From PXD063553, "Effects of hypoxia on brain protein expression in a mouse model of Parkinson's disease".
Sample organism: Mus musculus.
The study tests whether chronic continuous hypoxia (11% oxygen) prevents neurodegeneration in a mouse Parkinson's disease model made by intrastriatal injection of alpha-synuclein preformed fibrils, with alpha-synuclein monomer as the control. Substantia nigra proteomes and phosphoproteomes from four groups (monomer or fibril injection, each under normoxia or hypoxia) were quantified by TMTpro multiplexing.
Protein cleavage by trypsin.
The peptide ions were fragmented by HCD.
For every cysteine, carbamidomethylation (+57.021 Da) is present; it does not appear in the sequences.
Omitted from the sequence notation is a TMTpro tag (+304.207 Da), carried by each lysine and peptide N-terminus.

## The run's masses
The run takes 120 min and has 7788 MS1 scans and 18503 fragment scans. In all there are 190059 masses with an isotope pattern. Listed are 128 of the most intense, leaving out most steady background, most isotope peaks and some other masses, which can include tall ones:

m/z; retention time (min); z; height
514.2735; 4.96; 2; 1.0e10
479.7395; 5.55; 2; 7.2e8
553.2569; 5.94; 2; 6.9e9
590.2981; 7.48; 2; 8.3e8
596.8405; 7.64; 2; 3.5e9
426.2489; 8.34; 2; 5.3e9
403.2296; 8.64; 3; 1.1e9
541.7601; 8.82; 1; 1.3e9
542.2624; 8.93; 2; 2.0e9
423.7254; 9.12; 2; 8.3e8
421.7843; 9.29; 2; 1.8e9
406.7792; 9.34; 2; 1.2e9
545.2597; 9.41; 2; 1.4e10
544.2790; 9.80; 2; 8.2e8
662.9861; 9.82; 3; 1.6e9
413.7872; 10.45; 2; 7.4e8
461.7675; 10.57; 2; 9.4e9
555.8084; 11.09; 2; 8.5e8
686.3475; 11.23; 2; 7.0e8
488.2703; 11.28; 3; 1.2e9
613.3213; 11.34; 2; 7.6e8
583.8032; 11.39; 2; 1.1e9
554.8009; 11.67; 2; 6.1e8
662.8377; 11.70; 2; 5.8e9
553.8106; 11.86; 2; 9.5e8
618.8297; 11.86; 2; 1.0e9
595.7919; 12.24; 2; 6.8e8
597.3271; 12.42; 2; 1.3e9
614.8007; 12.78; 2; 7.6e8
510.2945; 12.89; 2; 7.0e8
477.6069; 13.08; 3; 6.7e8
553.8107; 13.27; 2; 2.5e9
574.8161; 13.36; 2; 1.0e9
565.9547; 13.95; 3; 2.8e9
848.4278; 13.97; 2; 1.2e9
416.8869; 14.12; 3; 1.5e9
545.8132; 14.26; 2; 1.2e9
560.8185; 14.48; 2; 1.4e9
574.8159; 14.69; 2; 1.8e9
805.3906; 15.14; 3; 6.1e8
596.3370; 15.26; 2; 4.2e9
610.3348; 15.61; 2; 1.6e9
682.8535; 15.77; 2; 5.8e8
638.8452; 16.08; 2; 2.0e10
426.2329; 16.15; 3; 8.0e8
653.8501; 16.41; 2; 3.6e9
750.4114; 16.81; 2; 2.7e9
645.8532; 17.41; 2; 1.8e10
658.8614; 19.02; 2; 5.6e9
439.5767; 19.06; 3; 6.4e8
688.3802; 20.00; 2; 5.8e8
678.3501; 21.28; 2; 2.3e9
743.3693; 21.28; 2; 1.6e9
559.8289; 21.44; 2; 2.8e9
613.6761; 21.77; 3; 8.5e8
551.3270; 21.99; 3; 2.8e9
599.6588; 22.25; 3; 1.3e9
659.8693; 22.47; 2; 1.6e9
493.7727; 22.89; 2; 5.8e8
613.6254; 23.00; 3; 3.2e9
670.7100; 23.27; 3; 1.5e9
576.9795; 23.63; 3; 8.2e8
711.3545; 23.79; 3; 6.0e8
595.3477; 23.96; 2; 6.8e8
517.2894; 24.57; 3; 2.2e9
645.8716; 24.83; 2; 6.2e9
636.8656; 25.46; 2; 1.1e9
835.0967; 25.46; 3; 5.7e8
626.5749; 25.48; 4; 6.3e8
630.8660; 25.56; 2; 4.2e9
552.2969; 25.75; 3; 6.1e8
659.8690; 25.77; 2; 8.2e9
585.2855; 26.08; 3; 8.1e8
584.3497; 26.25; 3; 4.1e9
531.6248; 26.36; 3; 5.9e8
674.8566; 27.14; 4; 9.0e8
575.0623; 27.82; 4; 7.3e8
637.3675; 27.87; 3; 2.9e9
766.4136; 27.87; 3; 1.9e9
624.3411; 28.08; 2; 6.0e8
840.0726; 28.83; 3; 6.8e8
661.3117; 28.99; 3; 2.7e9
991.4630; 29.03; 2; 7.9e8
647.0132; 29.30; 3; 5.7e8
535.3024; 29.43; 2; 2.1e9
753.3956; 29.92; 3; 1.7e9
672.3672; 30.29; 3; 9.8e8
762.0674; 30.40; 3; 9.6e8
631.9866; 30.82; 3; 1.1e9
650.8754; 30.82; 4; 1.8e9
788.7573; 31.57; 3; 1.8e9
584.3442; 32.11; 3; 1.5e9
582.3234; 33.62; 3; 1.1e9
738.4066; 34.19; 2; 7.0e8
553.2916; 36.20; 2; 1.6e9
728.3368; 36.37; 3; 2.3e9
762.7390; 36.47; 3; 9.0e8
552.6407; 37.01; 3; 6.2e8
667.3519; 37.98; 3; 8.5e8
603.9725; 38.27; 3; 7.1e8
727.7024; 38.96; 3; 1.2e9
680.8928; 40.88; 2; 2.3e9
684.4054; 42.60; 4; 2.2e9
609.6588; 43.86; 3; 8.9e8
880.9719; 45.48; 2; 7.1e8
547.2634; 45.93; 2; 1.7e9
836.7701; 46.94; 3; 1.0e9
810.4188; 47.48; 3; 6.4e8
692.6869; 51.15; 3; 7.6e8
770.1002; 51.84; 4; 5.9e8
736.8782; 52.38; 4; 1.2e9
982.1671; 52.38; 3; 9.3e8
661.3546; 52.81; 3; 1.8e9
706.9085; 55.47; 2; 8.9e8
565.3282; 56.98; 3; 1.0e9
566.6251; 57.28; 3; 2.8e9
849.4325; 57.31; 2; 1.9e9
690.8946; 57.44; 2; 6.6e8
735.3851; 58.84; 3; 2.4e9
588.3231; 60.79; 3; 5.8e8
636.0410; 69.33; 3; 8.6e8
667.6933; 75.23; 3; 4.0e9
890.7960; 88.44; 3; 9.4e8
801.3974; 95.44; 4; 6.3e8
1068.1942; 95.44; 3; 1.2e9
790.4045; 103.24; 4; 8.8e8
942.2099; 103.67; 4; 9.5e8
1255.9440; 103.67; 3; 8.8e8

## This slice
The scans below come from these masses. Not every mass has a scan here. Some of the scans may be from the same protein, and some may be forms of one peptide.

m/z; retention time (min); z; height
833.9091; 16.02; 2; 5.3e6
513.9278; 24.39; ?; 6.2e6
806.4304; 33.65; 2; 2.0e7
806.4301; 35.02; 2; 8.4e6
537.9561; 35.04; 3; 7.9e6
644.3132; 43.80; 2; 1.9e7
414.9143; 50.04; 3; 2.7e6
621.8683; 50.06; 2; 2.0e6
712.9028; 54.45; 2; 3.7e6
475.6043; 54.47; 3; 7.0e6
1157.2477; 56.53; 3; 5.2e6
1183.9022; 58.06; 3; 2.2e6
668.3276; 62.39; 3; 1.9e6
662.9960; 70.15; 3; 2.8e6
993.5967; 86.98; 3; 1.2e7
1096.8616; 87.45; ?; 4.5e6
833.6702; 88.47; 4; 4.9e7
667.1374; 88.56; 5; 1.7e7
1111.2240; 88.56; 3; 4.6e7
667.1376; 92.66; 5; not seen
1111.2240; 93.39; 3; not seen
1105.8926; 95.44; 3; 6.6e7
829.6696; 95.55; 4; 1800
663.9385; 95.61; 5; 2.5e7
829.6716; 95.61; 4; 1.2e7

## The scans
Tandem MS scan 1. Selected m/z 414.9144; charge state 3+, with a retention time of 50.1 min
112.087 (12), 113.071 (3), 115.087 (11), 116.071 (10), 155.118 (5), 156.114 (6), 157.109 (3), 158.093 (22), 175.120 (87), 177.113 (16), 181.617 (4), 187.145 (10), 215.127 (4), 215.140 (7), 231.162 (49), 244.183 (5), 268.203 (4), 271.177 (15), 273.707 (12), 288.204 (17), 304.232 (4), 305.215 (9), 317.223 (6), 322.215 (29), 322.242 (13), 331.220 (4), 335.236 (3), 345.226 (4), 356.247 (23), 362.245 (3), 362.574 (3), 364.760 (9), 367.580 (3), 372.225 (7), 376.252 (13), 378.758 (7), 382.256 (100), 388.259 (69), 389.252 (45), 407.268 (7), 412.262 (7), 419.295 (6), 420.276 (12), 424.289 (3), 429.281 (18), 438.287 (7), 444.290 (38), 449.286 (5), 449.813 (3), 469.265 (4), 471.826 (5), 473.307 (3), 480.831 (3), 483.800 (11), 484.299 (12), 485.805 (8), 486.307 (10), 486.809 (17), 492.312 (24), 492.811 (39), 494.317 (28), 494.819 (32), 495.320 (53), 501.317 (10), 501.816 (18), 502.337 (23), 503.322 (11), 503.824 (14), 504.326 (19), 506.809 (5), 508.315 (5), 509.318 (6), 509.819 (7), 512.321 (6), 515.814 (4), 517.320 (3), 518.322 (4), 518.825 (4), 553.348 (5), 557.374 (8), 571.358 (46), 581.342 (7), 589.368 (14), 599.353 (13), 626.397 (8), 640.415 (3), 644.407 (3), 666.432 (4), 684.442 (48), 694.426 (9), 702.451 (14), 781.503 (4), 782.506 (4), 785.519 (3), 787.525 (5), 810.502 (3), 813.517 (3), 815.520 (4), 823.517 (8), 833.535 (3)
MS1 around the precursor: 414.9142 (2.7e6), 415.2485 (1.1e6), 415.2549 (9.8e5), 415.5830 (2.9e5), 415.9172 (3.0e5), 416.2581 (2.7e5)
Explained peaks: 175.120 (y1 +R) | 288.204 (y2 +L) | 389.252 (y3 +T) | 502.337 (y4 +L) | 231.162 (b1++ +R) | 157.109 (y1-H2O) | 158.093 (y1-NH3) | 271.177 (y2-NH3) | 372.225 (y3-NH3) | 571.358 (y5-H3PO4) | 684.442 (y6-H3PO4) | 557.374 (b2-NH3) | 322.215 (b3-H3PO4++) | 378.758 (b4-H3PO4++) | 429.281 (b5-H3PO4++) | 469.265 (b5-H2O++) | 382.256 (precursor-H3PO4+++) | 112.087 (immonium R-NH3) | 305.215 (tag ion)
Assignment: RLS[Phospho]LTLR
Match probability: 98%
From: Cyclin-dependent kinase 17 (Cdk17, Q8K0D0)

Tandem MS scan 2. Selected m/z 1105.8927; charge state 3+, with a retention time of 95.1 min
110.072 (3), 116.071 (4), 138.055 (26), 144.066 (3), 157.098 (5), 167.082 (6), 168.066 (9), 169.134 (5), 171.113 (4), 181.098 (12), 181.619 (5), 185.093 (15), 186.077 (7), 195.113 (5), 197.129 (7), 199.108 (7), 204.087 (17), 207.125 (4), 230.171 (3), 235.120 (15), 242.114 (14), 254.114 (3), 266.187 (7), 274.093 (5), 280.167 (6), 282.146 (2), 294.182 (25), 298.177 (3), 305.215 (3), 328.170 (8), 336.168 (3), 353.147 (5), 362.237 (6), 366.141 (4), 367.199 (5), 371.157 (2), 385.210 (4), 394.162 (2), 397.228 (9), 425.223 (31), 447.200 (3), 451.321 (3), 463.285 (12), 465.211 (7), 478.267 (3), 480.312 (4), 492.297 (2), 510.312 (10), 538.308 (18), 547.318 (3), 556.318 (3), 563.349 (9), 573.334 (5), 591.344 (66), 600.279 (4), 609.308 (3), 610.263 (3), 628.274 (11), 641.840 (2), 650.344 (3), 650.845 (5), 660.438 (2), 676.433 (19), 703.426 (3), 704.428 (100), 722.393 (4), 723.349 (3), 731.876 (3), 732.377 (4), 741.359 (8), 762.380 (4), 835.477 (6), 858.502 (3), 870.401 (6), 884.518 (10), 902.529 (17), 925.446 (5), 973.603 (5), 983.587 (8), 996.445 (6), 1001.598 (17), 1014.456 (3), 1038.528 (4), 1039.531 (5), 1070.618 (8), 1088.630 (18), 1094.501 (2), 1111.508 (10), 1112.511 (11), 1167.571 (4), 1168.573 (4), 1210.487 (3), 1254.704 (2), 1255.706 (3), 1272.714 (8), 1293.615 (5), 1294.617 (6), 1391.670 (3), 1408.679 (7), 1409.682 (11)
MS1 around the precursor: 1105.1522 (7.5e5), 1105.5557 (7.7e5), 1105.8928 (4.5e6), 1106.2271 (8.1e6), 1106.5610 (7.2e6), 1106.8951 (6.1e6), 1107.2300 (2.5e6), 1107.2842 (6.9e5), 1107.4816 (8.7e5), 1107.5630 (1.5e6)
Explained peaks: 116.071 (y1 +P) | 362.237 (b1 +G) | 463.285 (b2 +T) | 591.344 (b3 +Q) | 704.428 (b4 +L) | 902.529 (b6 +PT) | 1001.598 (b7 +V) | 1088.630 (b8 +S) | 1272.714 (b10 +PS) | 185.093 (y2-H3PO4) | 242.114 (y3-H3PO4) | 371.157 (y4-H3PO4) | 1014.456 (y9-H3PO4) | 1111.508 (y10-H3PO4) | 1408.679 (y13-H3PO4) | 573.334 (b3-H2O) | 884.518 (b6-H2O) | 983.587 (b7-H2O) | 1070.618 (b8-H2O) | 1254.704 (b10-H2O) | 563.349 (a3) | 676.433 (a4) | 973.603 (a7) | 169.134 (int(PV-CO)) | 171.113 (int(PT-CO)) | 181.098 (int(PT-H2O)) | 195.113 (int(PP)) | 197.129 (int(PV)) | 199.108 (int(PT)) | 207.125 (int(PH-CO)) | 235.120 (int(PH)) | 280.167 (int(PTV-H2O)) | 282.146 (int(PSP)) | 294.182 (int(PPV)) | 298.177 (int(PTV)) | 328.170 (int(PVM)) | 336.168 (int(PHT)) | 385.210 (int(PTVS)) | 394.162 (int(TEY)) | 425.223 (int(PPVM)) | 465.211 (int(PHTE)) | 478.267 (int(PSPPV)) | 538.308 (int(PPVMI)) | 609.308 (int(PSPPVM)) | 628.274 (int(PHTEY)) | 741.359 (int(PHTEYI)) | 110.072 (immonium H) | 305.215 (tag ion) | 1112.511 (y10-H3PO4 iso1) | 1255.706 (b10-H2O iso1) | 1409.682 (y13-H3PO4 iso1)
Assignment: GTQLPTVSPSPPVMIPTVPHTEYIEGS[Phospho]P
Match probability: 90%
From: Microtubule-associated protein 6 (Map6, Q7TSJ2)

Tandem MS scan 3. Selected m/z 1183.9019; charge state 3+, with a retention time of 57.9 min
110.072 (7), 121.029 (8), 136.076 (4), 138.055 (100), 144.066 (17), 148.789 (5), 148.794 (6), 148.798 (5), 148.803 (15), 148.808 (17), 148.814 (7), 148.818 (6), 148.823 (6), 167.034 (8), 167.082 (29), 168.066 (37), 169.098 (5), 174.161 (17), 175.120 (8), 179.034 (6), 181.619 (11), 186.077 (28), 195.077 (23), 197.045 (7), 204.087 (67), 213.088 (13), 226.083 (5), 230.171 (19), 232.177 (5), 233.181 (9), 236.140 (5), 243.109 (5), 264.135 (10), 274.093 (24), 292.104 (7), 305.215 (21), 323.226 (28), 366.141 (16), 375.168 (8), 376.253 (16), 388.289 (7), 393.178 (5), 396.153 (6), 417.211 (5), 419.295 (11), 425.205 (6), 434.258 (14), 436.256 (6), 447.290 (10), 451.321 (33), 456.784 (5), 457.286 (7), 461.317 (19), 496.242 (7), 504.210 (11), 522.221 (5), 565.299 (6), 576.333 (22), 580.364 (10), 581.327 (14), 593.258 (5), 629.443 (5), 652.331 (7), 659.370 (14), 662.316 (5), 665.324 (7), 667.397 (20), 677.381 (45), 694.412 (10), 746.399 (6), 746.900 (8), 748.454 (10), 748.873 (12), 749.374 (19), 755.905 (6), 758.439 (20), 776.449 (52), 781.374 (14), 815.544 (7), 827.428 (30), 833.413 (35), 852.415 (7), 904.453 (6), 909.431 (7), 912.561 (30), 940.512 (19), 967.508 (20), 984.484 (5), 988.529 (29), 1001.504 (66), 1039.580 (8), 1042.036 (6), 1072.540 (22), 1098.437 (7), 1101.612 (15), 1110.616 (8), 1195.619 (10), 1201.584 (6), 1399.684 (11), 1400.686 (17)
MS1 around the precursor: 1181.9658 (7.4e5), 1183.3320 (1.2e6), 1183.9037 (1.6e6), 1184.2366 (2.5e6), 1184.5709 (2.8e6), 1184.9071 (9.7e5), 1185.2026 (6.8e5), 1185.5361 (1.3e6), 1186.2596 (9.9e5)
Explained peaks: 451.321 (y1 +K) | 580.364 (y2 +E) | 667.397 (y3 +S) | 827.428 (y4 +C) | 940.512 (y5 +I) | 1039.580 (y6 +V) | 1110.616 (y7 +A) | 461.317 (b1 +R) | 748.873 (b11++) | 912.561 (b6-H3PO4) | 456.784 (b6-H3PO4++) | 904.453 (b14-H3PO4++) | 629.443 (a3) | 136.076 (immonium Y) | 305.215 (tag ion) | 749.374 (b11++ iso1)
Assignment: RPVSVS[Phospho]PSSSQEIS[Phospho]ENQYAVICSEK
Match probability: 60%
Runners-up: RPVSVS[Phospho]PSS[Phospho]SQEISENQYAVICSEK, 5%; RPVSVS[Phospho]PSSS[Phospho]QEISENQYAVICSEK, 5%; RPVSVS[Phospho]PS[Phospho]SSQEISENQYAVICSEK, 5%; another sequence or form, 25%
Localization is not certain.
From: Syntaxin-binding protein 5 (Stxbp5, Q8K400), if the peptide is right

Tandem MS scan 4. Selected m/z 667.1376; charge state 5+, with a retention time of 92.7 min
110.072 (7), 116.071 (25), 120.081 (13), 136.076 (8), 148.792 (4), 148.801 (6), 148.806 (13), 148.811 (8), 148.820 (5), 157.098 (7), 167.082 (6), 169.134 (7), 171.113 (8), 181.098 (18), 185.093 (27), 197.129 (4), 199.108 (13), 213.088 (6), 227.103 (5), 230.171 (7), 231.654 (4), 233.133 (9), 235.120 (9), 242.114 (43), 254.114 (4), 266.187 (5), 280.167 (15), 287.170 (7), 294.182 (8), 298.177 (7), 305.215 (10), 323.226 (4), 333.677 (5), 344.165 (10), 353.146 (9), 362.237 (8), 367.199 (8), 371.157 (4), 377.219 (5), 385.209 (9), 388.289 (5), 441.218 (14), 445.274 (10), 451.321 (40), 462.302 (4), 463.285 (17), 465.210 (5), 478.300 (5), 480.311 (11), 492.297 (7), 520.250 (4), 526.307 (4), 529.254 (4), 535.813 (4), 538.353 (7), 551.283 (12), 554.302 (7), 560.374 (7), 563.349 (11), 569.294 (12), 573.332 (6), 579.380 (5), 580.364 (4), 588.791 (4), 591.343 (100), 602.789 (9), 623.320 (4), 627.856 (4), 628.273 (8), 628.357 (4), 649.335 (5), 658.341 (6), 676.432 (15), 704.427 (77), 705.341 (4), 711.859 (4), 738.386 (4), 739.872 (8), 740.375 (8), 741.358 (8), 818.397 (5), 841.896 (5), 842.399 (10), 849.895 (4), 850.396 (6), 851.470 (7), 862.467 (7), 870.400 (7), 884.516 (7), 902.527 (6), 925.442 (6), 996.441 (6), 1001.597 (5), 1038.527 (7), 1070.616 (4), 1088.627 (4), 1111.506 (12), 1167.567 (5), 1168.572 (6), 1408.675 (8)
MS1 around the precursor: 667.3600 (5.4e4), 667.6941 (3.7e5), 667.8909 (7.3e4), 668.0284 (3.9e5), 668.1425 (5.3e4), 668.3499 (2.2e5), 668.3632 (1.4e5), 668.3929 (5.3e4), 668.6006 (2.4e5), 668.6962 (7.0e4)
Against scan 2, this peptide measures about 16.00 Da heavier. The peaks in common include that scan's b1, b2, b3, b4, b6, b7, b8 and y1.
Explained peaks: 116.071 (y1 +P) | 362.237 (b1 +G) | 463.285 (b2 +T) | 591.343 (b3 +Q) | 704.427 (b4 +L) | 902.527 (b6 +PT) | 1001.597 (b7 +V) | 1088.627 (b8 +S) | 185.093 (y2-H3PO4) | 242.114 (y3-H3PO4) | 371.157 (y4-H3PO4) | 1111.506 (y10-H3PO4) | 1408.675 (y13-H3PO4) | 445.274 (b2-H2O) | 573.332 (b3-H2O) | 884.516 (b6-H2O) | 1070.616 (b8-H2O) | 563.349 (a3) | 676.432 (a4) | 280.167 (int(PTV-H2O)) | 294.182 (int(PPV)) | 298.177 (int(PTV)) | 344.165 (int(PVM[Oxidation])) | 385.209 (int(PTVS)) | 441.218 (int(PPVM[Oxidation])) | 465.210 (int(PHTE)) | 554.302 (int(PPVM[Oxidation]I)) | 569.294 (int(PTVSPS)) | 628.273 (int(PHTEY)) | 741.358 (int(PHTEYI)) | 110.072 (immonium H) | 136.076 (immonium Y) | 305.215 (tag ion)
Assignment: GTQLPTVSPSPPVM[Oxidation]IPTVPHTEYIEGS[Phospho]P
Match probability: 50%
Runners-up: GTQLPTVS[Phospho]PSPPVM[Oxidation]IPTVPHTEYIEGSP, 25%; GTQLPTVSPS[Phospho]PPVM[Oxidation]IPTVPHTEYIEGSP, 10%
Localization is not certain.
From: Microtubule-associated protein 6 (Map6, Q7TSJ2)

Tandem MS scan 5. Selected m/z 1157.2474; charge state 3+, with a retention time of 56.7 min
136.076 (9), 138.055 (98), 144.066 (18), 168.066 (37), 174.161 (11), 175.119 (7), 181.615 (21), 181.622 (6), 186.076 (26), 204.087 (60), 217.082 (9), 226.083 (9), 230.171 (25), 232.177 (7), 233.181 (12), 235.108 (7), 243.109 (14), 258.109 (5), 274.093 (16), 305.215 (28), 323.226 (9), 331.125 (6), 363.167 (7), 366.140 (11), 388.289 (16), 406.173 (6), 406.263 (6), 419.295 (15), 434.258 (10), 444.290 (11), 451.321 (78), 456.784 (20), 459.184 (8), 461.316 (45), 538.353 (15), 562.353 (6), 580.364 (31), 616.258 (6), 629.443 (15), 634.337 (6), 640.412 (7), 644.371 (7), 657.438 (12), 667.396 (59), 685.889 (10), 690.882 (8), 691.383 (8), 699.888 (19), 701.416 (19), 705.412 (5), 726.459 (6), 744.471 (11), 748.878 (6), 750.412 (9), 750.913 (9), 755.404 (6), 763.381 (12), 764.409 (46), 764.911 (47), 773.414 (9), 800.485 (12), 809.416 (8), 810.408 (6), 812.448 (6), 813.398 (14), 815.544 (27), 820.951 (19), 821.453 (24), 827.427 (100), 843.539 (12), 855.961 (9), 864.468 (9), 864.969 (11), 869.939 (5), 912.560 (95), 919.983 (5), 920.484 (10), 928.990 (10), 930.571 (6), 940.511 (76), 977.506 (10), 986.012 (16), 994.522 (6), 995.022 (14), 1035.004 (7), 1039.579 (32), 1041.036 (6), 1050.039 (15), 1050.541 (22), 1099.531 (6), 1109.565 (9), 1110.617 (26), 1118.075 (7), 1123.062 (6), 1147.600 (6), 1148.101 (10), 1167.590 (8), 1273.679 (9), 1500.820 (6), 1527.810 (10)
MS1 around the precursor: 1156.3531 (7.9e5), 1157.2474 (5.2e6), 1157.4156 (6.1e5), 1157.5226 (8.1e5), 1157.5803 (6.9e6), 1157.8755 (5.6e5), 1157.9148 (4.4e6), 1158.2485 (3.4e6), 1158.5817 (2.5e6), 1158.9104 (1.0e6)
Explained peaks: 451.321 (y1 +K) | 580.364 (y2 +E) | 667.396 (y3 +S) | 827.427 (y4 +C) | 940.511 (y5 +I) | 1039.579 (y6 +V) | 1110.617 (y7 +A) | 1273.679 (y8 +Y) | 461.316 (b1 +R) | 657.438 (b3 +PV) | 744.471 (b4 +S) | 843.539 (b5 +V) | 748.878 (b11++) | 813.398 (b12++ +E) | 869.939 (b13++ +I) | 1035.004 (b16++ +SEN) | 562.353 (y2-H2O) | 809.416 (y4-H2O) | 810.408 (y4-NH3) | 640.412 (b3-NH3) | 726.459 (b4-H2O) | 912.560 (b6-H3PO4) | 456.784 (b6-H3PO4++) | 699.888 (b11-H3PO4++) | 1527.810 (b12-H3PO4) | 764.409 (b12-H3PO4++) | 820.951 (b13-H3PO4++) | 864.468 (b14-H3PO4++) | 928.990 (b15-H3PO4++) | 986.012 (b16-H3PO4++) | 1050.039 (b17-H3PO4++) | 629.443 (a3) | 815.544 (a5) | 217.082 (int(SE)) | 235.108 (int(YA)) | 243.109 (int(NQ)) | 258.109 (int(QE)) | 331.125 (int(SEN)) | 363.167 (int(QYA)) | 406.173 (int(NQY)) | 459.184 (int(SENQ)) | 616.258 (int(PSSSQE)) | 136.076 (immonium Y) | 305.215 (tag ion) | 764.911 (b12-H3PO4++ iso1) | 821.453 (b13-H3PO4++ iso1) | 864.969 (b14-H3PO4++ iso1) | 1050.541 (b17-H3PO4++ iso1)
Assignment: RPVSVS[Phospho]PSSSQEISENQYAVICSEK
Match probability: 80%
Runners-up: RPVSVSPSSS[Phospho]QEISENQYAVICSEK, 5%; RPVSVSPSS[Phospho]SQEISENQYAVICSEK, 5%
Localization is not certain.
From: Syntaxin-binding protein 5 (Stxbp5, Q8K400)

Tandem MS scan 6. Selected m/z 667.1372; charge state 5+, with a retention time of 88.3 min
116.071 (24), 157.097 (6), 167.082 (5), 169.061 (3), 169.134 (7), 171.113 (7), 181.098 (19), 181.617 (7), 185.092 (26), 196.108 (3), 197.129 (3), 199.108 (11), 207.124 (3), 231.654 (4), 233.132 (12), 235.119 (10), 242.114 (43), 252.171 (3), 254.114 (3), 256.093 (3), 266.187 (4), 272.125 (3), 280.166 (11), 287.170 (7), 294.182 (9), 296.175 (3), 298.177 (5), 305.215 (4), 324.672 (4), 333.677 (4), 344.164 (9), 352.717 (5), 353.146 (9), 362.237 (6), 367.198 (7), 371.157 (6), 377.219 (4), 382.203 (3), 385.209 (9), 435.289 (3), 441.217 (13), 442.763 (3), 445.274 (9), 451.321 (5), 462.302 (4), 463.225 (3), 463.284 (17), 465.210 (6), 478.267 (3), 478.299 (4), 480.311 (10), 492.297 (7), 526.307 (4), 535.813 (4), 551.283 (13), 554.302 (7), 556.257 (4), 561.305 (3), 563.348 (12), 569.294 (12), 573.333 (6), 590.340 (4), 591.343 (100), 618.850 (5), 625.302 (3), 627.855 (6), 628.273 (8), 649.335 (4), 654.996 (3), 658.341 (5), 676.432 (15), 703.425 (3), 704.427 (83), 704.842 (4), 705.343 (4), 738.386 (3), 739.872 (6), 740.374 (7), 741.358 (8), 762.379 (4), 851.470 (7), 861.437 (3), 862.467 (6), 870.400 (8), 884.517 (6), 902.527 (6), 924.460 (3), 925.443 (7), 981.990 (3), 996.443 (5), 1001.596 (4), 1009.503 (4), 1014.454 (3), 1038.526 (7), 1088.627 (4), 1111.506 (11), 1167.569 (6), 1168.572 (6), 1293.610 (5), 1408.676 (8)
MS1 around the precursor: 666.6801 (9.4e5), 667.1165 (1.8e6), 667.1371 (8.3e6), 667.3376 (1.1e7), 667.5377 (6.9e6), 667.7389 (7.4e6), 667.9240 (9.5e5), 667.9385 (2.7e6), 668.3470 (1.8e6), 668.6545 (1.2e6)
Compared with scan 2, the neutral mass is about 15.99 Da heavier. Recurring here: that scan's b1, b2, b3, b4, b6, b7, b8 and y1.
Explained peaks: 116.071 (y1 +P) | 362.237 (b1 +G) | 463.284 (b2 +T) | 591.343 (b3 +Q) | 704.427 (b4 +L) | 902.527 (b6 +PT) | 1001.596 (b7 +V) | 1088.627 (b8 +S) | 185.092 (y2-H3PO4) | 242.114 (y3-H3PO4) | 371.157 (y4-H3PO4) | 1014.454 (y9-H3PO4) | 1111.506 (y10-H3PO4) | 556.257 (y10-H3PO4++) | 1408.676 (y13-H3PO4) | 704.842 (y13-H3PO4++) | 445.274 (b2-H2O) | 573.333 (b3-H2O) | 884.517 (b6-H2O) | 435.289 (a2) | 563.348 (a3) | 676.432 (a4) | 169.134 (int(PV-CO)) | 171.113 (int(PT-CO)) | 181.098 (int(PT-H2O)) | 197.129 (int(PV)) | 199.108 (int(PT)) | 207.124 (int(PH-CO)) | 235.119 (int(PH)) | 254.114 (int(SPS-H2O)) | 272.125 (int(SPS)) | 280.166 (int(PTV-H2O)) | 294.182 (int(PPV)) | 298.177 (int(PTV)) | 344.164 (int(PVM[Oxidation])) | 385.209 (int(PTVS)) | 441.217 (int(PPVM[Oxidation])) | 465.210 (int(PHTE)) | 478.267 (int(PSPPV)) | 554.302 (int(PPVM[Oxidation]I)) | 569.294 (int(PTVSPS)) | 625.302 (int(PSPPVM[Oxidation])) | 628.273 (int(PHTEY)) | 741.358 (int(PHTEYI)) | 305.215 (tag ion) | 705.343 (y13-H3PO4++ iso1)
Assignment: GTQLPTVSPSPPVM[Oxidation]IPTVPHTEYIEGS[Phospho]P
Match probability: 95%
From: Microtubule-associated protein 6 (Map6, Q7TSJ2)

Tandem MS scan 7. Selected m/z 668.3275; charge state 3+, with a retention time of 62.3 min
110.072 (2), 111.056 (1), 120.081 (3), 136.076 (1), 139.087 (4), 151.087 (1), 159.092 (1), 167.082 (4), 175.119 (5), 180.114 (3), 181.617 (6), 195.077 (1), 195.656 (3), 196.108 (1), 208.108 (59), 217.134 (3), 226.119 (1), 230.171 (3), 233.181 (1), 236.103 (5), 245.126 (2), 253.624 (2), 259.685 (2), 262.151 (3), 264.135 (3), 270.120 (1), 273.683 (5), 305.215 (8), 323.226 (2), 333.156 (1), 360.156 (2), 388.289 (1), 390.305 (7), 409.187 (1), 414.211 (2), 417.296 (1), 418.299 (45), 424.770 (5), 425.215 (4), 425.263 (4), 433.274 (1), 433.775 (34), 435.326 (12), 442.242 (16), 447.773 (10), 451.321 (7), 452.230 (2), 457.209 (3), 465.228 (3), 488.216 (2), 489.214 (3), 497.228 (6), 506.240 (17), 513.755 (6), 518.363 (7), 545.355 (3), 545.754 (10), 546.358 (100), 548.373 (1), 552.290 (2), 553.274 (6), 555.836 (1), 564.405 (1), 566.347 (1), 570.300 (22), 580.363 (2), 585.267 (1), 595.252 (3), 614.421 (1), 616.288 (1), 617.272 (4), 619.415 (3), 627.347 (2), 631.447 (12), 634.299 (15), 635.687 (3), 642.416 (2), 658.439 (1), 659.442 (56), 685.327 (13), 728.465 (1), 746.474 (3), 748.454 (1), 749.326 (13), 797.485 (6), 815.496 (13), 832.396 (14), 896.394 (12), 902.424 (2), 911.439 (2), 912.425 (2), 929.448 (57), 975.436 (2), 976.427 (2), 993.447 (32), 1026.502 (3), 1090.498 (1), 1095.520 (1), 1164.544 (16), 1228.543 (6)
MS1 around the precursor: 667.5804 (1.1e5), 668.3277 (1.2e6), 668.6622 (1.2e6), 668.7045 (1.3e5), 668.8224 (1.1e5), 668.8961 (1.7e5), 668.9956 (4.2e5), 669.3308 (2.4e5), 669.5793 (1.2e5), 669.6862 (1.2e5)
Explained peaks: 175.119 (y1 +R) | 262.151 (y2 +S) | 409.187 (y3 +M[Oxidation]) | 506.240 (y4 +P) | 253.624 (y4++) | 634.299 (y5 +Q) | 749.326 (y6 +D) | 896.394 (y7 +F) | 993.447 (y8 +P) | 497.228 (y8++) | 1090.498 (y9 +P) | 545.754 (y9++) | 418.299 (b1 +L) | 546.358 (b2 +Q) | 659.442 (b3 +I) | 746.474 (b4 +S) | 245.126 (y2-NH3) | 442.242 (y4-CH4SO) | 489.214 (y4-NH3) | 570.300 (y5-CH4SO) | 616.288 (y5-H2O) | 617.272 (y5-NH3) | 685.327 (y6-CH4SO) | 832.396 (y7-CH4SO) | 929.448 (y8-CH4SO) | 975.436 (y8-H2O) | 976.427 (y8-NH3) | 465.228 (y8-CH4SO++) | 1026.502 (y9-CH4SO) | 513.755 (y9-CH4SO++) | 642.416 (b3-NH3) | 728.465 (b4-H2O) | 815.496 (b5-H3PO4) | 390.305 (a1) | 518.363 (a2) | 631.447 (a3) | 226.119 (int(QP)) | 360.156 (int(PFD)) | 457.209 (int(PPFD)) | 488.216 (int(PFDQ)) | 585.267 (int(PPFDQ)) | 120.081 (immonium F) | 305.215 (tag ion)
Assignment: LQISS[Phospho]PPFDQPM[Oxidation]SR
Match probability: 98%
From: Cyclin-dependent kinase 17 (Cdk17, Q8K0D0)

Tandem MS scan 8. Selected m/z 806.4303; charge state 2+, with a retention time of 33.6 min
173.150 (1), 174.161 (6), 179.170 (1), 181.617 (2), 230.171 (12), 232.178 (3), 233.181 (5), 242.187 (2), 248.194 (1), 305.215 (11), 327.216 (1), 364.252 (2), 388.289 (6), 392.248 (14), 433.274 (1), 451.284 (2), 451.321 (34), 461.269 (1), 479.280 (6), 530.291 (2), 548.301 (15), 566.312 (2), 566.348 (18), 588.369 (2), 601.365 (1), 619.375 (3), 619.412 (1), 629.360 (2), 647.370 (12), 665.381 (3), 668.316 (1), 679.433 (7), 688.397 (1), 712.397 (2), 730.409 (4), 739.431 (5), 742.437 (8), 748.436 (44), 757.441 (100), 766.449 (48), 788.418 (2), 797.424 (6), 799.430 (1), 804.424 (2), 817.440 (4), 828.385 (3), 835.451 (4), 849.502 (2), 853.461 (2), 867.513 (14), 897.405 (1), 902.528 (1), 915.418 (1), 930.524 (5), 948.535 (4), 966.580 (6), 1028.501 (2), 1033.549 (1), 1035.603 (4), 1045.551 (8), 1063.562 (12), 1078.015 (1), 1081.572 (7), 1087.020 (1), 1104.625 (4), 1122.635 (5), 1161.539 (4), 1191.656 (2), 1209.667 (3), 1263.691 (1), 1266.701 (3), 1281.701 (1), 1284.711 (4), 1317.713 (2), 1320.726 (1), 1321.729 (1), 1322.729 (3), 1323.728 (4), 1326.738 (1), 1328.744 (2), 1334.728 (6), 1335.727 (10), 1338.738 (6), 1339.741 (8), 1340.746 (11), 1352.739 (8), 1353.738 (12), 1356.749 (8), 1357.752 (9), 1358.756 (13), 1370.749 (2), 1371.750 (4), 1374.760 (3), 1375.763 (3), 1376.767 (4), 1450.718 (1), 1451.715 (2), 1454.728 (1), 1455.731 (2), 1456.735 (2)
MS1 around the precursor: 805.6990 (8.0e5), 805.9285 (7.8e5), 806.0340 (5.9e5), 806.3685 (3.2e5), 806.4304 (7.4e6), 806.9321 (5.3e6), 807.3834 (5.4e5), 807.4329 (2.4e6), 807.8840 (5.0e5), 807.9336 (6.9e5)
Explained peaks: 451.321 (y1 +K) | 566.348 (y2 +D) | 679.433 (y3 +I) | 867.513 (y5 +TS) | 966.580 (y6 +V) | 392.248 (b1 +S) | 479.280 (b2 +S) | 1161.539 (b8) | 849.502 (y5-H2O) | 1035.603 (y7-H3PO4) | 1122.635 (y8-H3PO4) | 461.269 (b2-H2O) | 548.301 (b3-H3PO4) | 647.370 (b4-H3PO4) | 828.385 (b5-H2O) | 835.451 (b6-H3PO4) | 915.418 (b6-H2O) | 948.535 (b7-H3PO4) | 1028.501 (b7-H2O) | 1063.562 (b8-H3PO4) | 364.252 (a1) | 451.284 (a2) | 757.441 (precursor-H3PO4++) | 797.424 (precursor-H2O++) | 305.215 (tag ion)
Assignment: SSS[Phospho]VTSIDK
Match probability: 98%
From: Syntaxin-binding protein 5 (Stxbp5, Q8K400)

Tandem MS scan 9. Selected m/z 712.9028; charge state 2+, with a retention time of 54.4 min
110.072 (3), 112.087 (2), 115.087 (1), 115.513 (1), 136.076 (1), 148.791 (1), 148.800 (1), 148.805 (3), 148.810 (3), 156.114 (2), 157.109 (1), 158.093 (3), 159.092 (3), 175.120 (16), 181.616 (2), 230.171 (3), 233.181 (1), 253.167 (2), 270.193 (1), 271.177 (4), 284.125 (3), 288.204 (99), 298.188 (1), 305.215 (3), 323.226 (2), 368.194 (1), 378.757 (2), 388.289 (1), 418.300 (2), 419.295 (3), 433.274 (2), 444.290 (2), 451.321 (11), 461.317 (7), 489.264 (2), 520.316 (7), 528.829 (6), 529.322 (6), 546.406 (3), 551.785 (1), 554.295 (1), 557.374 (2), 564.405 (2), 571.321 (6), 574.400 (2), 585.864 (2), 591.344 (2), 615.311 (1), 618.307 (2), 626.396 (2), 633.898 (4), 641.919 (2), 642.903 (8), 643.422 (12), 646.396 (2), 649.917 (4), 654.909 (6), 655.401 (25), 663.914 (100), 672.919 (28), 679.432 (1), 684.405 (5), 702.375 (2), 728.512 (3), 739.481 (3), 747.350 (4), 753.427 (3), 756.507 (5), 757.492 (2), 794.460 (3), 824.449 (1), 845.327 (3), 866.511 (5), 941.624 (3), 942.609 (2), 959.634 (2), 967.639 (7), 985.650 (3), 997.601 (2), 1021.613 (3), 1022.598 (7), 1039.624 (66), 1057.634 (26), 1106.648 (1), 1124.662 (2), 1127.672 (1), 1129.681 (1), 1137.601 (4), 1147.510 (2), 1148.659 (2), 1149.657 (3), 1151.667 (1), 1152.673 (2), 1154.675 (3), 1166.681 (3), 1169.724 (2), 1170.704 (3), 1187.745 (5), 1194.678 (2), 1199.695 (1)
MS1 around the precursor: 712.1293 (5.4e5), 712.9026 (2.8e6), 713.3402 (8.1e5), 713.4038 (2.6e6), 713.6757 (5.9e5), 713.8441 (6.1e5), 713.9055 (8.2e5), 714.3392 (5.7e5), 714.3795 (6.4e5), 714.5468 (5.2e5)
Explained peaks: 175.120 (y1 +R) | 288.204 (y2 +I) | 571.321 (y5 +PAD) | 684.405 (y6 +L) | 461.317 (b1 +R) | 574.400 (b2 +L) | 1137.601 (b7) | 157.109 (y1-H2O) | 158.093 (y1-NH3) | 270.193 (y2-H2O) | 271.177 (y2-NH3) | 554.295 (y5-NH3) | 753.427 (y7-H3PO4) | 866.511 (y8-H3PO4) | 557.374 (b2-NH3) | 643.422 (b3-H3PO4) | 756.507 (b4-H3PO4) | 378.757 (b4-H3PO4++) | 1039.624 (b7-H3PO4) | 520.316 (b7-H3PO4++) | 546.406 (a2) | 663.914 (precursor-H3PO4++) | 284.125 (int(PAD)) | 112.087 (immonium R-NH3) | 305.215 (tag ion)
Assignment: RLS[Phospho]LPADIR
Match probability: 99%
From: Cyclin-dependent kinase 17 (Cdk17, Q8K0D0) (or a close relative)

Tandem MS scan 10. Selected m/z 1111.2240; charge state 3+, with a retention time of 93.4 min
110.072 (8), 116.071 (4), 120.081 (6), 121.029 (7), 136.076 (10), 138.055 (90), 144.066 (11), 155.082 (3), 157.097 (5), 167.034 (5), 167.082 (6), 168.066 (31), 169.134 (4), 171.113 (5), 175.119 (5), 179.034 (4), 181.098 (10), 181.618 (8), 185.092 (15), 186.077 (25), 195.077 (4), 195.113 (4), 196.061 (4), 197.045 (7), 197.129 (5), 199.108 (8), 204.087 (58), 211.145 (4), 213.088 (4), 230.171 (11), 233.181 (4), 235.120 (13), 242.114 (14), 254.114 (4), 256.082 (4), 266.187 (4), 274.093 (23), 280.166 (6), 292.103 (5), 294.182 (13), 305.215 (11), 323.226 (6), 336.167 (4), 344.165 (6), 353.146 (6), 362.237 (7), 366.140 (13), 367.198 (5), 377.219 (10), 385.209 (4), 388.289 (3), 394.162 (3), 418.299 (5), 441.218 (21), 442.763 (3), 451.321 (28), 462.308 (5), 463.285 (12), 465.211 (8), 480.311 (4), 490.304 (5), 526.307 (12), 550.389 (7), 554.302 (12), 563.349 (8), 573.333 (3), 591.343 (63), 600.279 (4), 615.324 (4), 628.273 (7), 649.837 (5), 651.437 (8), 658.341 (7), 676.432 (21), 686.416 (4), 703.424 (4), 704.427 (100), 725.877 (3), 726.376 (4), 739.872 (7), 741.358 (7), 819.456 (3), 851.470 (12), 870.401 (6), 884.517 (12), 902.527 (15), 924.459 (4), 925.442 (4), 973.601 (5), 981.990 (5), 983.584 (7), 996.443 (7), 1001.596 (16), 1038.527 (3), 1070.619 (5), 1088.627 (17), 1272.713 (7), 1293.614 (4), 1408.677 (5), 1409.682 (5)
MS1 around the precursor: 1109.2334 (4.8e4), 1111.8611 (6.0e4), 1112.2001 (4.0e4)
The same neutral mass as scan 6, at another charge, but 5 min later. The peaks in common include scan 6's b1, b2, b3, b4, b6, b7, b8 and y1.
Explained peaks: 116.071 (y1 +P) | 362.237 (b1 +G) | 463.285 (b2 +T) | 591.343 (b3 +Q) | 704.427 (b4 +L) | 902.527 (b6 +PT) | 1001.596 (b7 +V) | 1088.627 (b8 +S) | 1272.713 (b10 +PS) | 185.092 (y2-H3PO4) | 242.114 (y3-H3PO4) | 1408.677 (y13-H3PO4) | 573.333 (b3-H2O) | 686.416 (b4-H2O) | 884.517 (b6-H2O) | 983.584 (b7-H2O) | 1070.619 (b8-H2O) | 563.349 (a3) | 676.432 (a4) | 973.601 (a7) | 294.182 (int(PPV)) | 336.167 (int(PHT)) | 344.165 (int(PVM[Oxidation])) | 385.209 (int(PTVS)) | 394.162 (int(TEY)) | 441.218 (int(PPVM[Oxidation])) | 465.211 (int(PHTE)) | 554.302 (int(PPVM[Oxidation]I)) | 628.273 (int(PHTEY)) | 741.358 (int(PHTEYI)) | 110.072 (immonium H) | 136.076 (immonium Y) | 305.215 (tag ion) | 1409.682 (y13-H3PO4 iso1)
Assignment: GTQLPTVSPSPPVM[Oxidation]IPTVPHTEYIEGS[Phospho]P
Match probability: 75%
Runners-up: GTQLPTVSPSPPVM[Oxidation]IPT[Phospho]VPHTEYIEGSP, 5%; another sequence or form, 20%
Localization is not certain.
From: Microtubule-associated protein 6 (Map6, Q7TSJ2)

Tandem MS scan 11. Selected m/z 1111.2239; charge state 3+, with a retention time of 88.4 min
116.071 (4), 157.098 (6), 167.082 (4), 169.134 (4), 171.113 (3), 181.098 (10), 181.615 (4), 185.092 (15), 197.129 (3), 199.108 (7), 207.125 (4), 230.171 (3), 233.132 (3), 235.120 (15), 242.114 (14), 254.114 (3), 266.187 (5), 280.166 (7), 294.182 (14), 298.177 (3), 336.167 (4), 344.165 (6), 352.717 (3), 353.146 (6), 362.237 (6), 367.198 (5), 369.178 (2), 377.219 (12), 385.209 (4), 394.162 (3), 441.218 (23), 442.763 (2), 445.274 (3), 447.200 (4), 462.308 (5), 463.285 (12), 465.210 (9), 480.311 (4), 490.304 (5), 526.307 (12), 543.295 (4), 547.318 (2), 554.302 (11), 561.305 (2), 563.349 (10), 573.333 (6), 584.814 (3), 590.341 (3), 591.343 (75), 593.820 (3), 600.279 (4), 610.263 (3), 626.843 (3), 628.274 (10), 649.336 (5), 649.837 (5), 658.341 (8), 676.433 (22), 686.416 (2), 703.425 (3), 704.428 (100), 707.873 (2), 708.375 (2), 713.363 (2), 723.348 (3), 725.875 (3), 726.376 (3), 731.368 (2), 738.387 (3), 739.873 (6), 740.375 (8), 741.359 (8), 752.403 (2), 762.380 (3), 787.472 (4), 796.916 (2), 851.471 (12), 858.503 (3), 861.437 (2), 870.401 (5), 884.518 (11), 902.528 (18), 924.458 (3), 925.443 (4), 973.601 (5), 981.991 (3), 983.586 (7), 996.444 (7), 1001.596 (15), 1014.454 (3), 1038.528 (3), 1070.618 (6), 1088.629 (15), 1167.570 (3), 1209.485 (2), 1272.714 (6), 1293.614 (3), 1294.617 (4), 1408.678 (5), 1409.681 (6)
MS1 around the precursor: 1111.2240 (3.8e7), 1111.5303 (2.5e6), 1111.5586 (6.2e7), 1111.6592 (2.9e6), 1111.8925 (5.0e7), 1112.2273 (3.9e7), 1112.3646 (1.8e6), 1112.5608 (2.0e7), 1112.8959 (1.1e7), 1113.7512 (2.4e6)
The same neutral mass as scan 6, at another charge and at about the same time. Recurring here: that scan's b1, b2, b3, b4, b6, b7, b8 and y1.
Explained peaks: 116.071 (y1 +P) | 1209.485 (y10) | 362.237 (b1 +G) | 463.285 (b2 +T) | 591.343 (b3 +Q) | 704.428 (b4 +L) | 902.528 (b6 +PT) | 1001.596 (b7 +V) | 1088.629 (b8 +S) | 1272.714 (b10 +PS) | 185.092 (y2-H3PO4) | 242.114 (y3-H3PO4) | 1014.454 (y9-H3PO4) | 1408.678 (y13-H3PO4) | 445.274 (b2-H2O) | 573.333 (b3-H2O) | 686.416 (b4-H2O) | 884.518 (b6-H2O) | 983.586 (b7-H2O) | 1070.618 (b8-H2O) | 563.349 (a3) | 676.433 (a4) | 973.601 (a7) | 169.134 (int(PV-CO)) | 171.113 (int(PT-CO)) | 181.098 (int(PT-H2O)) | 197.129 (int(PV)) | 199.108 (int(PT)) | 207.125 (int(PH-CO)) | 235.120 (int(PH)) | 280.166 (int(PTV-H2O)) | 294.182 (int(PPV)) | 298.177 (int(PTV)) | 336.167 (int(PHT)) | 344.165 (int(PVM[Oxidation])) | 369.178 (int(SPSP)) | 385.209 (int(PTVS)) | 394.162 (int(TEY)) | 441.218 (int(PPVM[Oxidation])) | 465.210 (int(PHTE)) | 554.302 (int(PPVM[Oxidation]I)) | 628.274 (int(PHTEY)) | 741.359 (int(PHTEYI)) | 1409.681 (y13-H3PO4 iso1)
Assignment: GTQLPTVSPSPPVM[Oxidation]IPTVPHTEYIEGS[Phospho]P
Match probability: 95%
From: Microtubule-associated protein 6 (Map6, Q7TSJ2)

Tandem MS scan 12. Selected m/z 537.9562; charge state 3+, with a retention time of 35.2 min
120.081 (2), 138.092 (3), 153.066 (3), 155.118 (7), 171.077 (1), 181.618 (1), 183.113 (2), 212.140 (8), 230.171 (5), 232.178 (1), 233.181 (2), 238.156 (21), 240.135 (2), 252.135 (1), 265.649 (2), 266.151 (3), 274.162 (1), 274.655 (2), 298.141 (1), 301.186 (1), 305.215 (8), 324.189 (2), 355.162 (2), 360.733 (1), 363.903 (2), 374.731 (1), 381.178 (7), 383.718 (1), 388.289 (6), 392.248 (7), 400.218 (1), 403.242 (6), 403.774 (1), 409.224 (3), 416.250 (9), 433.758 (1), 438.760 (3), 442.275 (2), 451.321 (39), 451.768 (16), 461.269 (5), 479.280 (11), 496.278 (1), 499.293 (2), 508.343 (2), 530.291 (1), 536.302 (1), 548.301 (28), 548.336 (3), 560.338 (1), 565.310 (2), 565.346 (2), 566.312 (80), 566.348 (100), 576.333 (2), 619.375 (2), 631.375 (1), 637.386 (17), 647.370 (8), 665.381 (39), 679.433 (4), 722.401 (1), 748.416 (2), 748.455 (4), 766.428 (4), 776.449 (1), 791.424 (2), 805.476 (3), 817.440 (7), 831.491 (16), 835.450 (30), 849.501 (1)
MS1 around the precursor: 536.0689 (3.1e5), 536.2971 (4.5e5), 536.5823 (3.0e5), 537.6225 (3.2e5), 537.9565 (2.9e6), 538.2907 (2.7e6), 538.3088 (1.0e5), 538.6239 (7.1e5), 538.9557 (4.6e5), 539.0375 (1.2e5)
The same neutral mass as scan 8, at another charge, but 2 min later. A modification may sit on another residue here, which would move the fragments between the two sites. Shared peaks include scan 8's b1, b2, y1, y2 and y3.
Explained peaks: 451.321 (y1 +K) | 566.348 (y2 +D) | 679.433 (y3 +I) | 392.248 (b1 +S) | 479.280 (b2 +S) | 566.312 (b3 +S) | 665.381 (b4 +V) | 766.428 (b5 +T) | 548.336 (y2-H2O) | 748.455 (y4-H3PO4) | 374.731 (y4-H3PO4++) | 849.501 (y5-H3PO4) | 461.269 (b2-H2O) | 548.301 (b3-H2O) | 647.370 (b4-H2O) | 748.416 (b5-H2O) | 835.450 (b6-H3PO4) | 637.386 (a4) | 305.215 (tag ion)
Assignment: SSSVTS[Phospho]IDK
Match probability: 99%
From: Syntaxin-binding protein 5 (Stxbp5, Q8K400)

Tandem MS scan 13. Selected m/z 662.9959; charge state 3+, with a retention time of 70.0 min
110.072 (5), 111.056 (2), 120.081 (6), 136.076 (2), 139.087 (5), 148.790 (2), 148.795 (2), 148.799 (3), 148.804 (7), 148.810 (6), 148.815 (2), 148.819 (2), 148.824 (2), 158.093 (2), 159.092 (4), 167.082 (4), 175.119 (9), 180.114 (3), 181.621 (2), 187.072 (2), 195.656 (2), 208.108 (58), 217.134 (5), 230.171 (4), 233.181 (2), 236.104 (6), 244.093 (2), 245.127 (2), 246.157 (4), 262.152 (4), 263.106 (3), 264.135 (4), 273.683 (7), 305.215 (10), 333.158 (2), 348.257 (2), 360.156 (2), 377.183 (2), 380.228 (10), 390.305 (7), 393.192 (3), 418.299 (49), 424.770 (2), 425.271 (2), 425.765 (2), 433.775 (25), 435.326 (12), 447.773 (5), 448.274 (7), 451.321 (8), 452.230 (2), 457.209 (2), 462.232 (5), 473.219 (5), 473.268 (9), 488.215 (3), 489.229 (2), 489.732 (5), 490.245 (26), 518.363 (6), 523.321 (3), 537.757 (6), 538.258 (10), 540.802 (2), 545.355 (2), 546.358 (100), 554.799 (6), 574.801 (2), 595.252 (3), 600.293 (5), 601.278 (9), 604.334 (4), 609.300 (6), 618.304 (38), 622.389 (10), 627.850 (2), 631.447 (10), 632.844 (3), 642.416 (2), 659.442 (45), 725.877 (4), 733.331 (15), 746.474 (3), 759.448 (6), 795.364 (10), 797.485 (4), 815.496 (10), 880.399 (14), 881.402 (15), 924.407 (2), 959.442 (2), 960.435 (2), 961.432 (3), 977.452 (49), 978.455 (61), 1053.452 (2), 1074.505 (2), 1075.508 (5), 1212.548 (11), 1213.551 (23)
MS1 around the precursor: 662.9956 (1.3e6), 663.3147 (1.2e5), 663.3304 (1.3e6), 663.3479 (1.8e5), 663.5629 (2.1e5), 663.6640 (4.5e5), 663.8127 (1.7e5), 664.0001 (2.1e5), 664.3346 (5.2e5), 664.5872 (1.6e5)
Compared with scan 7, the neutral mass is about 15.99 Da lighter. Shared peaks include scan 7's b1, b2, b3, b4, y1 and y2. Moved by the same mass: that scan's y3 to 393.192, y4 to 490.245, y5 to 618.304, y6 to 733.331, y7 to 880.399.
Explained peaks: 175.119 (y1 +R) | 262.152 (y2 +S) | 393.192 (y3 +M) | 490.245 (y4 +P) | 618.304 (y5 +Q) | 733.331 (y6 +D) | 880.399 (y7 +F) | 977.452 (y8 +P) | 489.229 (y8++) | 1074.505 (y9 +P) | 537.757 (y9++) | 418.299 (b1 +L) | 546.358 (b2 +Q) | 659.442 (b3 +I) | 746.474 (b4 +S) | 158.093 (y1-NH3) | 245.127 (y2-NH3) | 473.219 (y4-NH3) | 600.293 (y5-H2O) | 601.278 (y5-NH3) | 959.442 (y8-H2O) | 960.435 (y8-NH3) | 642.416 (b3-NH3) | 815.496 (b5-H3PO4) | 390.305 (a1) | 518.363 (a2) | 631.447 (a3) | 244.093 (int(DQ)) | 360.156 (int(PFD)) | 457.209 (int(PPFD)) | 488.215 (int(PFDQ)) | 120.081 (immonium F) | 305.215 (tag ion) | 881.402 (y7 iso1) | 961.432 (y8-NH3 iso1)
Assignment: LQISS[Phospho]PPFDQPMSR
Match probability: 98%
From: Cyclin-dependent kinase 17 (Cdk17, Q8K0D0)

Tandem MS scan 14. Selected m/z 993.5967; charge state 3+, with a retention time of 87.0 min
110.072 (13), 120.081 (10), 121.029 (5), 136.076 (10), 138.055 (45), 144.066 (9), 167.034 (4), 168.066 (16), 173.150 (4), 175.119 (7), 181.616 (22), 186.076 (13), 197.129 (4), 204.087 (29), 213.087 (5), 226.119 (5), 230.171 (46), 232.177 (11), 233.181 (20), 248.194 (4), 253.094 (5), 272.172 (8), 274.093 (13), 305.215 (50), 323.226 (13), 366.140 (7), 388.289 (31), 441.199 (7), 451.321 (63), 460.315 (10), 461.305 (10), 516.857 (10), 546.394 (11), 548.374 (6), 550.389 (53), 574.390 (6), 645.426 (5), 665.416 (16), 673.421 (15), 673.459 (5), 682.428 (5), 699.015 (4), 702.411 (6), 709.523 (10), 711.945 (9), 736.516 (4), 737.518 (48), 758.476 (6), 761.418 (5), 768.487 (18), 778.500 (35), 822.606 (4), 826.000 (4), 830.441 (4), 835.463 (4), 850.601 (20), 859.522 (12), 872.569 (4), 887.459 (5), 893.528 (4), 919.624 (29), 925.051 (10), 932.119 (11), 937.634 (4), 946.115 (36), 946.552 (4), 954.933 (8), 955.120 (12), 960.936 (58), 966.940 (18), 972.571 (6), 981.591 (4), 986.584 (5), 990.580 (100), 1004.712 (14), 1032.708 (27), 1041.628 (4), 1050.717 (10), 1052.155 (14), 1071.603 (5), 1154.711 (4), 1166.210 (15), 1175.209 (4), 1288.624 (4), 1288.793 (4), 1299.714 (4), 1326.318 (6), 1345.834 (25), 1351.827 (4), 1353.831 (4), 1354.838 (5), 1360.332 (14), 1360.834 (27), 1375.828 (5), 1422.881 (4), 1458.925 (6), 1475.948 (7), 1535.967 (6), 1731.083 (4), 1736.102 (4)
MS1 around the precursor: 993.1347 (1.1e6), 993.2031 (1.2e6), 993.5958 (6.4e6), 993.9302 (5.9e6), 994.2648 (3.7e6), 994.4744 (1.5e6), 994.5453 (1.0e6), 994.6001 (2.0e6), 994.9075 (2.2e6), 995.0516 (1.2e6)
Explained peaks: 451.321 (y1 +K) | 550.389 (y2 +V) | 665.416 (y3 +D) | 778.500 (y4 +L) | 893.528 (y5 +D) | 990.580 (y6 +P) | 1422.881 (y7 +K) | 711.945 (y7++) | 1535.967 (y8 +L) | 768.487 (y8++) | 826.000 (y9++ +D) | 925.051 (y11++ +PT) | 981.591 (y12++ +L) | 737.518 (b1 +K) | 850.601 (b2 +L) | 972.571 (y6-H2O) | 919.624 (b3-H3PO4) | 460.315 (b3-H3PO4++) | 1032.708 (b4-H3PO4) | 516.857 (b4-H3PO4++) | 1345.834 (b7-H3PO4) | 673.421 (b7-H3PO4++) | 1458.925 (b8-H3PO4) | 946.115 (b9-H3PO4++) | 986.584 (b9-NH3++) | 1052.155 (b11-H3PO4++) | 1166.210 (b13-H3PO4++) | 709.523 (a1) | 822.606 (a2) | 960.936 (precursor-H3PO4+++) | 213.087 (int(PD)) | 441.199 (int(PDLD)) | 546.394 (int(LK)) | 758.476 (int(DLKP)) | 859.522 (int(PTDLK)) | 305.215 (tag ion)
Assignment: KLS[Phospho]LPTDLKPDLDVK
Match probability: 99%
From: Syntaxin-binding protein 5 (Stxbp5, Q8K400)

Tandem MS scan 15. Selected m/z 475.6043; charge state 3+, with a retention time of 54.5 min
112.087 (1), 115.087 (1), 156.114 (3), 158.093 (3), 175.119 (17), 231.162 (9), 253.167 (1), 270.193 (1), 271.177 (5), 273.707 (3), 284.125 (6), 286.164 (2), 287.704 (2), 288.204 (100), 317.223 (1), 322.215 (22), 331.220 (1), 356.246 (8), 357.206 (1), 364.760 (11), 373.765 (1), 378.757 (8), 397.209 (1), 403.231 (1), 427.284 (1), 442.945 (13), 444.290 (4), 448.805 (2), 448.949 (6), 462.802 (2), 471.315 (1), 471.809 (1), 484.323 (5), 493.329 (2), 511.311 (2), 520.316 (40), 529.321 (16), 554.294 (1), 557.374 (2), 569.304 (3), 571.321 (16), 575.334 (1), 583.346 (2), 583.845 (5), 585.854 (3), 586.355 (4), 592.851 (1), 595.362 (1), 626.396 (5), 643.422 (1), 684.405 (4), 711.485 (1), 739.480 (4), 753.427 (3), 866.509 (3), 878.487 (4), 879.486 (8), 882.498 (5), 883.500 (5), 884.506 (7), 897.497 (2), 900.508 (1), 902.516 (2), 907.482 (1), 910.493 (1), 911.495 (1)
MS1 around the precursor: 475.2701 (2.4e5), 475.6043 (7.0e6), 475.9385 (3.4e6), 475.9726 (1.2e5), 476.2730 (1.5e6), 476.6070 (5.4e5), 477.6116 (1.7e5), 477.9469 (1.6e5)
The same neutral mass as scan 9, at another charge and at about the same time. Recurring here: that scan's y1, y2, y5 and y6.
Explained peaks: 175.119 (y1 +R) | 288.204 (y2 +I) | 403.231 (y3 +D) | 571.321 (y5 +PA) | 286.164 (y5++) | 684.405 (y6 +L) | 231.162 (b1++ +R) | 287.704 (b2++ +L) | 569.304 (b7++) | 158.093 (y1-NH3) | 270.193 (y2-H2O) | 271.177 (y2-NH3) | 554.294 (y5-NH3) | 753.427 (y7-H3PO4) | 866.509 (y8-H3PO4) | 557.374 (b2-NH3) | 643.422 (b3-H3PO4) | 322.215 (b3-H3PO4++) | 378.757 (b4-H3PO4++) | 427.284 (b5-H3PO4++) | 462.802 (b6-H3PO4++) | 520.316 (b7-H3PO4++) | 442.945 (precursor-H3PO4+++) | 284.125 (int(PAD)) | 397.209 (int(LPAD)) | 112.087 (immonium R-NH3)
Assignment: RLS[Phospho]LPADIR
Match probability: 99%
From: Cyclin-dependent kinase 17 (Cdk17, Q8K0D0) (or a close relative)

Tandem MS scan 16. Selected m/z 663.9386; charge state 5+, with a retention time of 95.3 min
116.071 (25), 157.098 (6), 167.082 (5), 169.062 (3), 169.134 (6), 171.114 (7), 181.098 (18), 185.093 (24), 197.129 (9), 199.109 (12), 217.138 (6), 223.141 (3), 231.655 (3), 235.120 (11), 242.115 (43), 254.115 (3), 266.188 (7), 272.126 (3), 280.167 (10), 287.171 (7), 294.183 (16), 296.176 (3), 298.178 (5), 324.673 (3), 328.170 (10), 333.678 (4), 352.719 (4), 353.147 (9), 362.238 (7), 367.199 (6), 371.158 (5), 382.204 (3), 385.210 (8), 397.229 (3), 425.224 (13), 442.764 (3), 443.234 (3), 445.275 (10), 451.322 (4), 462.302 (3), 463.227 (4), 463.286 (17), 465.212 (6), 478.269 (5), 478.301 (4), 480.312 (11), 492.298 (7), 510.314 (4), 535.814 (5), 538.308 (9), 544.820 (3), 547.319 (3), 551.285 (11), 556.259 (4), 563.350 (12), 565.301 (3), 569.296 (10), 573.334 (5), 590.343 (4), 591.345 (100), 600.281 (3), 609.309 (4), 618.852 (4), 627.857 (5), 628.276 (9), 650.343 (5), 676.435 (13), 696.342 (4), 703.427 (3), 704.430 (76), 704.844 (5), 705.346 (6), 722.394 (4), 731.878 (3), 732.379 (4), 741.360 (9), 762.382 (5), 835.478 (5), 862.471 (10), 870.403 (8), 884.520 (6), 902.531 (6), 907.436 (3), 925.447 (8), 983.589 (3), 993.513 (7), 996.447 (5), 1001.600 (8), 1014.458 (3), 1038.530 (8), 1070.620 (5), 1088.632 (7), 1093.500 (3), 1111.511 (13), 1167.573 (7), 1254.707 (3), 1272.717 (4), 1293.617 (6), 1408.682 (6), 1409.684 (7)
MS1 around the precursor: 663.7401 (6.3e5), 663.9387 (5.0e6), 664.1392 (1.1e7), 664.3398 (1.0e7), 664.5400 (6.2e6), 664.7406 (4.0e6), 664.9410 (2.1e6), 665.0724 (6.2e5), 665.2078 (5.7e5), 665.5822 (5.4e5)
The same neutral mass as scan 2, in a different charge state and at about the same time. Shared peaks include that scan's b2, b3, b4, b6, b7, b8, b10 and y1.
Explained peaks: 116.071 (y1 +P) | 362.238 (b1 +G) | 463.286 (b2 +T) | 591.345 (b3 +Q) | 704.430 (b4 +L) | 902.531 (b6 +PT) | 1001.600 (b7 +V) | 1088.632 (b8 +S) | 1272.717 (b10 +PS) | 185.093 (y2-H3PO4) | 242.115 (y3-H3PO4) | 371.158 (y4-H3PO4) | 1014.458 (y9-H3PO4) | 1111.511 (y10-H3PO4) | 556.259 (y10-H3PO4++) | 1408.682 (y13-H3PO4) | 704.844 (y13-H3PO4++) | 445.275 (b2-H2O) | 573.334 (b3-H2O) | 884.520 (b6-H2O) | 983.589 (b7-H2O) | 1070.620 (b8-H2O) | 1254.707 (b10-H2O) | 563.350 (a3) | 676.435 (a4) | 169.134 (int(PV-CO)) | 171.114 (int(PT-CO)) | 181.098 (int(PT-H2O)) | 197.129 (int(PV)) | 199.109 (int(PT)) | 235.120 (int(PH)) | 254.115 (int(SPS-H2O)) | 272.126 (int(SPS)) | 280.167 (int(PTV-H2O)) | 294.183 (int(PPV)) | 298.178 (int(PTV)) | 328.170 (int(PVM)) | 385.210 (int(PTVS)) | 425.224 (int(PPVM)) | 443.234 (int(MIPT)) | 465.212 (int(PHTE)) | 478.269 (int(PSPPV)) | 538.308 (int(PPVMI)) | 569.296 (int(PTVSPS)) | 609.309 (int(PSPPVM)) | 628.276 (int(PHTEY)) | 741.360 (int(PHTEYI)) | 705.346 (y13-H3PO4++ iso1) | 1409.684 (y13-H3PO4 iso1)
Assignment: GTQLPTVSPSPPVMIPTVPHTEYIEGS[Phospho]P
Match probability: 98%
From: Microtubule-associated protein 6 (Map6, Q7TSJ2)

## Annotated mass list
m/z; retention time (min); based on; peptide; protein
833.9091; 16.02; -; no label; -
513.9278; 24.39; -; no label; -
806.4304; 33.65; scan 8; SSS[Phospho]VTSIDK; Stxbp5
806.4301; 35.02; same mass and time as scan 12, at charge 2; SSSVTS[Phospho]IDK; Stxbp5
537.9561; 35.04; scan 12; SSSVTS[Phospho]IDK; Stxbp5
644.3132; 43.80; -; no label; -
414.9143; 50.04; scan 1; RLS[Phospho]LTLR; Cdk17
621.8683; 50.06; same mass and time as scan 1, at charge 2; RLS[Phospho]LTLR; Cdk17
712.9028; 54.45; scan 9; RLS[Phospho]LPADIR; Cdk17 (or a close relative)
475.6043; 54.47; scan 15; RLS[Phospho]LPADIR; Cdk17 (or a close relative)
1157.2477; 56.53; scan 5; RPVSVS[Phospho]PSSSQEISENQYAVICSEK (site uncertain); Stxbp5
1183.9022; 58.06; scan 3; RPVSVS[Phospho]PSSSQEIS[Phospho]ENQYAVICSEK (uncertain); Stxbp5, if the peptide is right
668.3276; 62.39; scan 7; LQISS[Phospho]PPFDQPM[Oxidation]SR; Cdk17
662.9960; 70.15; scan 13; LQISS[Phospho]PPFDQPMSR; Cdk17
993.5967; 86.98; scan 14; KLS[Phospho]LPTDLKPDLDVK; Stxbp5
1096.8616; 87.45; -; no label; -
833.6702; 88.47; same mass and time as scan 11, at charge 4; GTQLPTVSPSPPVM[Oxidation]IPTVPHTEYIEGS[Phospho]P; Map6
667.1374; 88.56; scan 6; GTQLPTVSPSPPVM[Oxidation]IPTVPHTEYIEGS[Phospho]P; Map6
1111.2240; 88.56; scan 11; GTQLPTVSPSPPVM[Oxidation]IPTVPHTEYIEGS[Phospho]P; Map6
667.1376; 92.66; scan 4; GTQLPTVSPSPPVM[Oxidation]IPTVPHTEYIEGS[Phospho]P (site uncertain); Map6
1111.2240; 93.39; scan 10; GTQLPTVSPSPPVM[Oxidation]IPTVPHTEYIEGS[Phospho]P (site uncertain); Map6
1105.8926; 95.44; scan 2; GTQLPTVSPSPPVMIPTVPHTEYIEGS[Phospho]P; Map6
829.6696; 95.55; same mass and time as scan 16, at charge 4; GTQLPTVSPSPPVMIPTVPHTEYIEGS[Phospho]P; Map6
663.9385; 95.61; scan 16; GTQLPTVSPSPPVMIPTVPHTEYIEGS[Phospho]P; Map6
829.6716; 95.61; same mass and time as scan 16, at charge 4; GTQLPTVSPSPPVMIPTVPHTEYIEGS[Phospho]P; Map6

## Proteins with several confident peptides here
- Scans 1, 7, 9, 13 and 15: 3 peptides of Cyclin-dependent kinase 17 (Cdk17, Q8K0D0). These scans cover residues 7-13, 144-152 and 161-174 of its 523 residues. 1 of the peptides could also come from a close relative.
- Scans 5, 8, 12 and 14: 3 peptides of Syntaxin-binding protein 5 (Stxbp5, Q8K400). These scans cover residues 758-772, 781-789 and 898-922 of its 1152 residues. Scan 3 may belong here too.